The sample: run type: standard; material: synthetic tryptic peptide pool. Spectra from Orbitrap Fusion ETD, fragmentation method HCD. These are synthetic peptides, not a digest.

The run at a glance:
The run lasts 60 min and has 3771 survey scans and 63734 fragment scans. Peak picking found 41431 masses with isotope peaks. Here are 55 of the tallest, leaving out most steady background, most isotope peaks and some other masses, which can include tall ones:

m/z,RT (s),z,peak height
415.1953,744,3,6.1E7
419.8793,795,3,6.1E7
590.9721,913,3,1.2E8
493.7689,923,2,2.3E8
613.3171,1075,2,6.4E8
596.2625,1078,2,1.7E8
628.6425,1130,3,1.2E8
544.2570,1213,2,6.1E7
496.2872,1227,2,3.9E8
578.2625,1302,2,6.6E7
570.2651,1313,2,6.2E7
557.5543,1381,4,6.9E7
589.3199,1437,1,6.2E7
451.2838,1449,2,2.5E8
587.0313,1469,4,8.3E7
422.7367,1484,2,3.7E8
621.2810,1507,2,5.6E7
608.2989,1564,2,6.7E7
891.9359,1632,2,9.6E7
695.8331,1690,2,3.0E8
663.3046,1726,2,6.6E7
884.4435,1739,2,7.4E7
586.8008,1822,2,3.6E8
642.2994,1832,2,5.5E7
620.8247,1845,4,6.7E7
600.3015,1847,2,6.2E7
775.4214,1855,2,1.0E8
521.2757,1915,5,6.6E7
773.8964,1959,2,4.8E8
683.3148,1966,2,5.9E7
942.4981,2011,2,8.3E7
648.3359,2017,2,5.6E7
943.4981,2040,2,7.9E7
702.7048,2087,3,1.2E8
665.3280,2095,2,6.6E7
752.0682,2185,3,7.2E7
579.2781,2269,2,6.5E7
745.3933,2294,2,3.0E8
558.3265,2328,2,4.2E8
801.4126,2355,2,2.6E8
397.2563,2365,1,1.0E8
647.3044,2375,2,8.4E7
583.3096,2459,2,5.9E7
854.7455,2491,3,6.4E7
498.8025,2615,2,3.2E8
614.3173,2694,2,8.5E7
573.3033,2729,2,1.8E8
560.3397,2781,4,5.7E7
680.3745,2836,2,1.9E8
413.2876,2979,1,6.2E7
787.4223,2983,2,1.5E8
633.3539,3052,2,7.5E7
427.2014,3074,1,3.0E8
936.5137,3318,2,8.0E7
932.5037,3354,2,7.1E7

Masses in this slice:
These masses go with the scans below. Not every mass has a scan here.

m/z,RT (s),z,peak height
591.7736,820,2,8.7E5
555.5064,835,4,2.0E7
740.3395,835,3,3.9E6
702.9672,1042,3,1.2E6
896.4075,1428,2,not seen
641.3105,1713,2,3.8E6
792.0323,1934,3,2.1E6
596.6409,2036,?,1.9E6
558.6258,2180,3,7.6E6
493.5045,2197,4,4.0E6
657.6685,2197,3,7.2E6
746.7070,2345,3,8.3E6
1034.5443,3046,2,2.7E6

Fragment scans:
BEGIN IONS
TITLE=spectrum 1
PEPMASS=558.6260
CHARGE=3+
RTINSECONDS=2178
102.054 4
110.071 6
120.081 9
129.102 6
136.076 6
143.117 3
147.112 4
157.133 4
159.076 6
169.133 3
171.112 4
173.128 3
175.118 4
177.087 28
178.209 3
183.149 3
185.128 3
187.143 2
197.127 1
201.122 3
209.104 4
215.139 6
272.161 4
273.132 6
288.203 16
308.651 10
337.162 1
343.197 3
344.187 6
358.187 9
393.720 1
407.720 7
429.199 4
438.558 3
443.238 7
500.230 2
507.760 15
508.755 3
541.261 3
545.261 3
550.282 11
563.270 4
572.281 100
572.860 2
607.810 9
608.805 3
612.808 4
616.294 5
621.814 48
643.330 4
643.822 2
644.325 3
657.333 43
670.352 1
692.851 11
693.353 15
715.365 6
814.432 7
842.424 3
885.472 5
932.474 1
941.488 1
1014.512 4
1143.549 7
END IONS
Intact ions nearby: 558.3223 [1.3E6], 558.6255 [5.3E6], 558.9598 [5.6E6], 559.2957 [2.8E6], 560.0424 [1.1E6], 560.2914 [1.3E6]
Peak labels: y2 +TG at 177.087; b2 +AH at 209.104; b3 +Q at 337.162; b5 +AH at 545.261; b5²⁺ at 273.132; b6 +A at 616.294; b6²⁺ at 308.651; b7 +V at 715.365; b7²⁺ at 358.187; b8 +V at 814.432; b8²⁺ at 407.720; b9 +A at 885.472; b9²⁺ at 443.238; b10 +E at 1014.512; b10²⁺ at 507.760; b11 +E at 1143.549; b11²⁺ at 572.281; b12²⁺ +V at 621.814; b13²⁺ +A at 657.333; b14²⁺ +A at 692.851; y2-H2O at 159.076; y3-H2O at 272.161; y4-H2O at 343.197; y9-H2O at 842.424; y10-H2O at 941.488; b11-H2O²⁺ at 563.270; b12-H2O²⁺ at 612.808; int. AV-CO at 143.117; int. AL-CO at 157.133; int. AV at 171.112; int. AL at 185.128; int. LT-CO at 187.143; int. LT-H2O at 197.127; int. LT at 215.139; int. VAEE at 429.199; immonium E at 102.054; immonium H at 110.071; b14²⁺ iso1 at 693.353
Shortlist: {"AHQAHAVVAEEVAALTG": "99%"}

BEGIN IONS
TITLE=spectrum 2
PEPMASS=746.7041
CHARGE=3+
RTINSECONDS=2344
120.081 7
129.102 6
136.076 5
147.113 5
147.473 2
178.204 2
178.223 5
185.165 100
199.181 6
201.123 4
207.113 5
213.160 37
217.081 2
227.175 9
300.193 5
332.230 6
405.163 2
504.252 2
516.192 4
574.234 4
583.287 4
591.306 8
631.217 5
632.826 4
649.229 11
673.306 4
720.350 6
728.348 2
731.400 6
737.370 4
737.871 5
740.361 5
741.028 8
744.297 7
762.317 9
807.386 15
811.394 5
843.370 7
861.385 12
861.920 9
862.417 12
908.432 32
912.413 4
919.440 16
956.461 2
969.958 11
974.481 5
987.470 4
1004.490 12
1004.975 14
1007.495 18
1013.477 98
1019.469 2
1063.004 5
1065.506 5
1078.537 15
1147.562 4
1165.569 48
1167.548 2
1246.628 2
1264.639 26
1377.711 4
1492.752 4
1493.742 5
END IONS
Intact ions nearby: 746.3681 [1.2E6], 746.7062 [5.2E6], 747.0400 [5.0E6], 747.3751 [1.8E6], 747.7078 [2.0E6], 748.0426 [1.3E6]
Peak labels: y1 +K at 147.113; y3 +GK at 332.230; y6 +GSD at 591.306; y7 +E at 720.350; y8 +S at 807.386; y9 +T at 908.432; y10 +V at 1007.495; y10²⁺ at 504.252; y11 +A at 1078.537; y12 +S at 1165.569; y12²⁺ at 583.287; y13 +V at 1264.639; y13²⁺ at 632.826; y14 +I at 1377.711; y15 +D at 1492.752; y16²⁺ +E at 811.394; y17²⁺ +T at 861.920; y18²⁺ +D at 919.440; y19²⁺ +T at 969.958; y20²⁺ +S at 1013.477; y21²⁺ +V at 1063.004; b2 +LV at 213.160; b3 +S at 300.193; b8 at 861.385; b9 +I at 974.481; y1-H2O at 129.102; y12-H2O at 1147.562; y13-H2O at 1246.628; y15-H2O²⁺ at 737.871; y20-NH3²⁺ at 1004.975; b7-H2O at 728.348; b8-H2O at 843.370; b9-H2O at 956.461; a2 at 185.165; precursor-NH3³⁺ at 741.028; int. VT at 201.123; int. TD at 217.081; int. STDT at 405.163; y17²⁺ iso1 at 862.417; y15 iso1 at 1493.742
Shortlist: {"LVSTDTEDIVSAVTSEGSDGKK": "99%"}

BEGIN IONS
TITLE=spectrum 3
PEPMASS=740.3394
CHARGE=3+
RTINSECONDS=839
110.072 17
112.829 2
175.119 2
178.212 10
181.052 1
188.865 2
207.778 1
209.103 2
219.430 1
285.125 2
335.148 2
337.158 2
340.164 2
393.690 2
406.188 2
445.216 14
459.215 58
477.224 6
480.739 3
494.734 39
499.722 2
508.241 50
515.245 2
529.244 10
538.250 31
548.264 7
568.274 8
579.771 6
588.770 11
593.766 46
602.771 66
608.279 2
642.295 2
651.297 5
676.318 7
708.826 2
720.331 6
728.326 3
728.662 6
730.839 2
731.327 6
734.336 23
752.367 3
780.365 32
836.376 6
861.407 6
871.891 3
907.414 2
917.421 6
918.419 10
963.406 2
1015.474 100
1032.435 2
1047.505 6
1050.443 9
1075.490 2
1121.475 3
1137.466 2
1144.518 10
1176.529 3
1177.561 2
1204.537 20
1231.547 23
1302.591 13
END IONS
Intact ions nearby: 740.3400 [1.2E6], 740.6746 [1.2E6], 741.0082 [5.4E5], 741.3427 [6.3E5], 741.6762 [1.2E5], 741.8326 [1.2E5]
Peak labels: y1 +R at 175.119; y2 +C(+57.02) at 335.148; y3 +A at 406.188; y4 +A at 477.224; y5 +A at 548.264; y6 +Q at 676.318; y8 +GQ at 861.407; y9 +G at 918.419; y10 +P at 1015.474; y10²⁺ at 508.241; y11 +E at 1144.518; y12 +S at 1231.547; y13 +A at 1302.591; y14²⁺ +H at 720.331; b6 at 608.279; b8 +TA at 780.365; b9 +H at 917.421; b9²⁺ at 459.215; b10²⁺ +A at 494.734; b11 +S at 1075.490; b11²⁺ at 538.250; b12 +E at 1204.537; b12²⁺ at 602.771; b13²⁺ +P at 651.297; b17²⁺ at 836.376; b18²⁺ +A at 871.891; b19²⁺ +A at 907.414; b11-H2O²⁺ at 529.244; b12-H2O²⁺ at 593.766; b13-H2O²⁺ at 642.295; a8 at 752.367; a11 at 1047.505; a12 at 1176.529; precursor-H2O³⁺ at 734.336; int. AH at 209.103; int. PGGQ at 340.164; immonium H at 110.072
Shortlist: {"RGSYGSTAHASEPGGQQAAAC(+57.02)R": "99%"}

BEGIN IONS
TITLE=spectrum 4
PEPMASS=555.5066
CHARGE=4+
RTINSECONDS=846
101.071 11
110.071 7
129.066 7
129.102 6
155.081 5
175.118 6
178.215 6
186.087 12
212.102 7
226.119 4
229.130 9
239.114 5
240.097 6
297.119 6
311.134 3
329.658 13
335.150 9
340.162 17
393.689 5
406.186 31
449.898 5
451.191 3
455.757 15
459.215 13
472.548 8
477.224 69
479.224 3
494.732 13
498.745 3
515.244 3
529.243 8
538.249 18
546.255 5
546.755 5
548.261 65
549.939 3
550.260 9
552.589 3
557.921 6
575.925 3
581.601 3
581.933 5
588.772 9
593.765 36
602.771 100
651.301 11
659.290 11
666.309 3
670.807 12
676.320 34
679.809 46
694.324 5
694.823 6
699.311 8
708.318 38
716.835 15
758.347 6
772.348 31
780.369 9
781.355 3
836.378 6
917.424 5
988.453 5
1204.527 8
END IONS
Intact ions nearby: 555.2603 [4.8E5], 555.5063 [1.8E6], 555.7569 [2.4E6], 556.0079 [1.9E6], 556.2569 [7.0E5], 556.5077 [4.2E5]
Same neutral mass as scan 3, at another charge and at about the same time. Shared peaks include that scan's b13²⁺, b17²⁺, y1, y2, y3, y4, y5 and y6.
Peak labels: y1 +R at 175.118; y2 +C(+57.02) at 335.150; y3 +A at 406.186; y4 +A at 477.224; y4²⁺ at 239.114; y5 +A at 548.261; y6 +Q at 676.320; b8 at 780.369; b9 +H at 917.424; b9²⁺ at 459.215; b10 +A at 988.453; b10²⁺ at 494.732; b11²⁺ +S at 538.249; b12 +E at 1204.527; b12²⁺ at 602.771; b13²⁺ +P at 651.301; b14²⁺ +G at 679.809; b15²⁺ +G at 708.318; b15³⁺ at 472.548; b16²⁺ +Q at 772.348; b17²⁺ +Q at 836.378; b17³⁺ at 557.921; b18³⁺ +A at 581.601; y6-NH3 at 659.290; b11-H2O²⁺ at 529.243; b12-H2O²⁺ at 593.765; b14-H2O²⁺ at 670.807; b15-H2O²⁺ at 699.311; int. PG at 155.081; int. GQ at 186.087; int. PGG at 212.102; int. PGGQ at 340.162; immonium Q at 101.071; immonium H at 110.071; b18³⁺ iso1 at 581.933
Shortlist: {"RGSYGSTAHASEPGGQQAAAC(+57.02)R": "99%"}

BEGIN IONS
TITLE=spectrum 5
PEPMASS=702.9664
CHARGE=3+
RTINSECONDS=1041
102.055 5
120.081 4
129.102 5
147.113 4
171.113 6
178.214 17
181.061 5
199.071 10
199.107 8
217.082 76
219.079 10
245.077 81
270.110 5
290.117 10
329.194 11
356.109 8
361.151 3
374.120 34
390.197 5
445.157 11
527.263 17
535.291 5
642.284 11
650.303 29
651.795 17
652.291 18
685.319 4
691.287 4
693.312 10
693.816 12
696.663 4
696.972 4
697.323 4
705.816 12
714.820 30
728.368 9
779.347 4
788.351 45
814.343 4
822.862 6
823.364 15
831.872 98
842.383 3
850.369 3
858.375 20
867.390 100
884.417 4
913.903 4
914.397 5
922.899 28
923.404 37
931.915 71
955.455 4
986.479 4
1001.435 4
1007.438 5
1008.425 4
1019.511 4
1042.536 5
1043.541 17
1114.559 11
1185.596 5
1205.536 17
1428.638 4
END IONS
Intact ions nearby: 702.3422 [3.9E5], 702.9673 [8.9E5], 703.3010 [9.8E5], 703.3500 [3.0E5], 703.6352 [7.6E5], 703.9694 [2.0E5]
Peak labels: y1 +K at 147.113; y3 +NE at 390.197; y4 +H at 527.263; y5 +D at 642.284; y7 +NK at 884.417; y8 +A at 955.455; y11²⁺ +SEQ at 650.303; y12 +E at 1428.638; y12²⁺ at 714.820; y13²⁺ +F at 788.351; y14²⁺ +S at 831.872; y15²⁺ +A at 867.390; y16²⁺ +E at 931.915; b2 +DE at 245.077; b3 +E at 374.120; b4 +A at 445.157; y1-H2O at 129.102; y12-H2O²⁺ at 705.816; y13-H2O²⁺ at 779.347; y14-H2O²⁺ at 822.862; y14-NH3²⁺ at 823.364; y15-H2O²⁺ at 858.375; y16-H2O²⁺ at 922.899; y16-NH3²⁺ at 923.404; b3-H2O at 356.109; a2 at 217.082; precursor-H2O³⁺ at 696.972; immonium E at 102.055; immonium F at 120.081
Shortlist: {"DEEASFESEQANKDHNEK": "99%"}

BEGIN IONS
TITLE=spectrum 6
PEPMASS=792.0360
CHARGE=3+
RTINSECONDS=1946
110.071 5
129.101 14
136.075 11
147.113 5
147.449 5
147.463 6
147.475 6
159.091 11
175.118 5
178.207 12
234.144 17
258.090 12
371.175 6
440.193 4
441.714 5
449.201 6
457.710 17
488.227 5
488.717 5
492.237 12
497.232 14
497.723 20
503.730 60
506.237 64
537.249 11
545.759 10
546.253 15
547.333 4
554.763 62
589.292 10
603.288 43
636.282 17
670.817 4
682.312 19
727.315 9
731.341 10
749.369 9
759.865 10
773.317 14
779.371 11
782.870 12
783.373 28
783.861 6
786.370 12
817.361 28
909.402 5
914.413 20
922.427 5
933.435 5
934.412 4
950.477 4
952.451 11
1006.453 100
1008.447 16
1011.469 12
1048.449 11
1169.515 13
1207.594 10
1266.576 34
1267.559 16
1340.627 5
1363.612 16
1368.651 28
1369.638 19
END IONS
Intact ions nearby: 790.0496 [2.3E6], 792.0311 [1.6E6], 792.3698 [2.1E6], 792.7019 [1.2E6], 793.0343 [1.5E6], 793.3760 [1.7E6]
Peak labels: y1 +K at 147.113; y2 +S at 234.144; y6 at 636.282; y7 +I at 749.369; y8 +C(+57.02) at 909.402; y9 +P at 1006.453; y9²⁺ at 503.730; y10 +Y at 1169.515; y11 +P at 1266.576; y12 +P at 1363.612; y12²⁺ at 682.312; y14²⁺ +PP at 779.371; b7 at 817.361; b8 +P at 914.413; b8²⁺ at 457.710; b9 +P at 1011.469; b9²⁺ at 506.237; b10²⁺ +P at 554.763; b11²⁺ +P at 603.288; b12 +Y at 1368.651; y1-H2O at 129.101; b8-NH3²⁺ at 449.201; b9-H2O²⁺ at 497.232; b9-NH3²⁺ at 497.723; b10-H2O²⁺ at 545.759; b10-NH3²⁺ at 546.253; a12 at 1340.627; int. PC(+57.02) at 258.090; int. PC(+57.02)I at 371.175; immonium Y at 136.075; immonium W at 159.091; y11 iso1 at 1267.559; b12 iso1 at 1369.638
Shortlist: {"SSGNWREPPPPYPC(+57.02)IETGDSK": "90%"}

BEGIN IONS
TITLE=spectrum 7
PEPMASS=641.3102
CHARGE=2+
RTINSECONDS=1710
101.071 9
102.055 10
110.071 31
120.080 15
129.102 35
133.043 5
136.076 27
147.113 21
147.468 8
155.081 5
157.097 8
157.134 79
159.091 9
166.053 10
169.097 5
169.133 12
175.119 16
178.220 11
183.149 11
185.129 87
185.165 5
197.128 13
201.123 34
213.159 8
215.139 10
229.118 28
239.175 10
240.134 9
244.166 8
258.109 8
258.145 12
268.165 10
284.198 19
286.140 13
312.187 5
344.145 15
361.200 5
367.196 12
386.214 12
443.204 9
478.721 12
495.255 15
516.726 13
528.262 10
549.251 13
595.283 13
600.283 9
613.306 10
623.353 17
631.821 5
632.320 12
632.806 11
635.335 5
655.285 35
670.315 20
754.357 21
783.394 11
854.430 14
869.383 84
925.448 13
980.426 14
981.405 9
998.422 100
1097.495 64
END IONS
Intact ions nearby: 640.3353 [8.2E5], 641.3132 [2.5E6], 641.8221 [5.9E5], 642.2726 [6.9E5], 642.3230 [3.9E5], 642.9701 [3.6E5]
Peak labels: y1 +K at 147.113; y3 +GY at 367.196; y4 +Q at 495.255; y5 +C(+57.02) at 655.285; y6 +V at 754.357; y7 +D at 869.383; y8 +E at 998.422; y9 +V at 1097.495; y9²⁺ at 549.251; b2 +AL at 185.129; b3 +V at 284.198; b5 +ED at 528.262; y1-H2O at 129.102; y8-H2O at 980.426; y8-NH3 at 981.405; a2 at 157.134; precursor-NH3²⁺ at 632.806; int. LV-CO at 185.165; int. VE-CO at 201.123; int. LV at 213.159; int. VE at 229.118; int. VED at 344.145; immonium Q at 101.071; immonium E at 102.055; immonium C(cam) at 133.043; immonium Y at 136.076
Shortlist: {"ALVEDVC(+57.02)QGYK": "99%"}

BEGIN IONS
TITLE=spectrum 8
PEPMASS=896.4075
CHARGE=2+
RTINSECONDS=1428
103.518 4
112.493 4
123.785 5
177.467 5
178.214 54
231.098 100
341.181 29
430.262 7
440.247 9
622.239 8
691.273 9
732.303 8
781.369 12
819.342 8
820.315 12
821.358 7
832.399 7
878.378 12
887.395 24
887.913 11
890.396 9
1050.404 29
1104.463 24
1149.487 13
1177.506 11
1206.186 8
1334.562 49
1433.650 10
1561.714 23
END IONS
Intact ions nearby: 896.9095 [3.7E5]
Peak labels: y2 +PD at 231.098; y7 at 819.342; y8 +A at 890.396; y9 +C(+57.02) at 1050.404; y10 +V at 1149.487; y12 +GQ at 1334.562; y13 +V at 1433.650; b15 at 1561.714; b15²⁺ at 781.369; b4-H2O at 341.181; b5-H2O at 440.247; b16-NH3²⁺ at 821.358; precursor-H2O²⁺ at 887.395; precursor-NH3²⁺ at 887.913
Shortlist: {"VGTTVGQVC(+57.02)ATDKDEPD": "90%"}

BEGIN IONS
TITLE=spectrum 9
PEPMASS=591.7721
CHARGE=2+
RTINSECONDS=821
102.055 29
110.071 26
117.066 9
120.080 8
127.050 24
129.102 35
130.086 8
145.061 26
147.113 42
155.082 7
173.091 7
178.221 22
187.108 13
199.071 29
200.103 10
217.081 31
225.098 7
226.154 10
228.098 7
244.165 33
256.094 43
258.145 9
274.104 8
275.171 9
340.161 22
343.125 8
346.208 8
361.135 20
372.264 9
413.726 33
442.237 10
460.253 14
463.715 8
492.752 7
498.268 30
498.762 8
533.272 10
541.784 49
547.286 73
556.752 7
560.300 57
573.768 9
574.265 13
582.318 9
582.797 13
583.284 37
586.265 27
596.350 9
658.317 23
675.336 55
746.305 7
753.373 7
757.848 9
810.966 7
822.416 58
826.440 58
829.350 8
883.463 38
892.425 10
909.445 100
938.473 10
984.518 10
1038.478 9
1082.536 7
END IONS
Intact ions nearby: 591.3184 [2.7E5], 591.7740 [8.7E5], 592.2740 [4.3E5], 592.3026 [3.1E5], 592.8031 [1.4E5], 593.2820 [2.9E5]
Peak labels: y1 +K at 147.113; y2 +Q at 275.171; y3 +A at 346.208; y4 +N at 460.253; y5 +S at 547.286; y6 +Q at 675.336; y7 +F at 822.416; y8 +S at 909.445; y9 +E at 1038.478; b2 +GS at 145.061; b3 +E at 274.104; b4 +S at 361.135; y1-H2O at 129.102; y1-NH3 at 130.086; y2-NH3 at 258.145; y4-H2O at 442.237; y6-NH3 at 658.317; y8-NH3 at 892.425; b2-H2O at 127.050; b3-H2O at 256.094; b4-H2O at 343.125; a2 at 117.066; int. SE-H2O at 199.071; int. AQ at 200.103; int. SE at 217.081; immonium E at 102.055; immonium F at 120.080
Shortlist: {"GSESFQSNAQK": "99%"}

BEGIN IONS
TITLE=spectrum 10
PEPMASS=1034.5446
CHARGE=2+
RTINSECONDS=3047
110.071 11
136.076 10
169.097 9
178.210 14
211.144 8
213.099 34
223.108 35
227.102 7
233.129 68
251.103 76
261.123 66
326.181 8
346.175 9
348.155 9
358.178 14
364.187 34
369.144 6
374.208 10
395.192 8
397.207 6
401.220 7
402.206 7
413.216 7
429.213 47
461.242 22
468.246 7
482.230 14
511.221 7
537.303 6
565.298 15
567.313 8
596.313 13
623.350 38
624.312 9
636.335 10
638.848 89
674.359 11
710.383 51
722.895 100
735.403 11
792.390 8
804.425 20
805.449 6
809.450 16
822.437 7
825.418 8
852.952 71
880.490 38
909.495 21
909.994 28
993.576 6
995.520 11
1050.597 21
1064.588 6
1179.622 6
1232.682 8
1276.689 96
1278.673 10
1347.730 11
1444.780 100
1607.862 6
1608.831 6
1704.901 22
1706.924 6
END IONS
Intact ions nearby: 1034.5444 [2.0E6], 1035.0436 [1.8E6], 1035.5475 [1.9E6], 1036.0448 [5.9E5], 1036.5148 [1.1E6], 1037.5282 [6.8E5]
Peak labels: y2 +HG at 213.099; y3 +L at 326.181; y4 +S at 413.216; y6 +PL at 623.350; y7 +S at 710.383; y8 +V at 809.450; y9 +A at 880.490; y10 +I at 993.576; y11 +G at 1050.597; y13 +PE at 1276.689; y13²⁺ at 638.848; y14 +A at 1347.730; y14²⁺ at 674.359; y15 +P at 1444.780; y15²⁺ at 722.895; y16²⁺ +Y at 804.425; y17 +P at 1704.901; y17²⁺ at 852.952; y18²⁺ +L at 909.495; b2 +SY at 251.103; b3 +L at 364.187; b4 +P at 461.242; b7 +YPA at 792.390; b3-H2O at 346.175; a2 at 223.108; int. PA at 169.097; int. LP at 211.144; int. PE at 227.102; int. PY-CO at 233.129; int. PY at 261.123; int. PYP at 358.178; int. YLP at 374.208; int. PAPE at 395.192; int. PEGI at 397.207; int. PYPA at 429.213; int. PEGIA at 468.246; int. PAPEGI at 565.298; int. PEGIAV at 567.313; immonium H at 110.071; immonium Y at 136.076; y18²⁺ iso1 at 909.994
Shortlist: {"SYLPYPAPEGIAVSPLSLHG": "99%"}

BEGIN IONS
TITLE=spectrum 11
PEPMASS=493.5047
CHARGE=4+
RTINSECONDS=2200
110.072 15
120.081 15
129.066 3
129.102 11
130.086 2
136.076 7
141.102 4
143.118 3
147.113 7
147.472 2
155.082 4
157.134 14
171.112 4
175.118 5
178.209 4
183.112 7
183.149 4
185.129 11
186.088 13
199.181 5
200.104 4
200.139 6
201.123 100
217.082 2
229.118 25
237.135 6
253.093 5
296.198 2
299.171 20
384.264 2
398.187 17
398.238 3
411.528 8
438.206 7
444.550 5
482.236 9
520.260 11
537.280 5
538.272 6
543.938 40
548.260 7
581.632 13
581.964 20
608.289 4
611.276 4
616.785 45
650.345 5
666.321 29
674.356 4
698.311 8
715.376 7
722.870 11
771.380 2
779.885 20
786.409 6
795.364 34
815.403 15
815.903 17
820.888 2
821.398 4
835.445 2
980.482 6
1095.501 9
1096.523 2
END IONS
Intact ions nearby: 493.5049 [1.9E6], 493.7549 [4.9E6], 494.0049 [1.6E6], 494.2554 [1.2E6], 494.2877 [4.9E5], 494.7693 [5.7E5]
Peak labels: y1 +R at 175.118; y4 +GSY at 482.236; y5 +E at 611.276; y6 +S at 698.311; y7 +P at 795.364; y7²⁺ at 398.187; y9 +GK at 980.482; y10 +D at 1095.501; y10²⁺ at 548.260; y11²⁺ +H at 616.785; y11³⁺ at 411.528; y12²⁺ +V at 666.321; y12³⁺ at 444.550; y13²⁺ +I at 722.870; y14²⁺ +N at 779.885; y14³⁺ at 520.260; y15²⁺ +A at 815.403; y15³⁺ at 543.938; y16³⁺ +I at 581.632; b2 +DL at 229.118; y14-NH3²⁺ at 771.380; a2 at 201.123; int. IA-CO at 157.134; int. IA at 185.129; int. AN at 186.088; int. SE at 217.082; int. VH at 237.135; int. HD at 253.093; int. IAN at 299.171; int. ANIV at 398.238; int. HDGK at 438.206; immonium H at 110.072; immonium Y at 136.076; y16³⁺ iso1 at 581.964; y15²⁺ iso1 at 815.903
Shortlist: {"DLIANIVHDGKPSEGSYR": "99%"}

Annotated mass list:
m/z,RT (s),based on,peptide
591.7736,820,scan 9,GSESFQSNAQK
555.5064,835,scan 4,RGSYGSTAHASEPGGQQAAAC(+57.02)R
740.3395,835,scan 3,RGSYGSTAHASEPGGQQAAAC(+57.02)R
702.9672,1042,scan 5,DEEASFESEQANKDHNEK
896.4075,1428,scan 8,VGTTVGQVC(+57.02)ATDKDEPD
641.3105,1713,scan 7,ALVEDVC(+57.02)QGYK
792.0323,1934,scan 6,SSGNWREPPPPYPC(+57.02)IETGDSK
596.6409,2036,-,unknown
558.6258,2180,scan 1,AHQAHAVVAEEVAALTG
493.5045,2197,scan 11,DLIANIVHDGKPSEGSYR
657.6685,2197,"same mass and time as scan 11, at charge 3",DLIANIVHDGKPSEGSYR
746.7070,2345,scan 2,LVSTDTEDIVSAVTSEGSDGKK
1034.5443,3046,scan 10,SYLPYPAPEGIAVSPLSLHG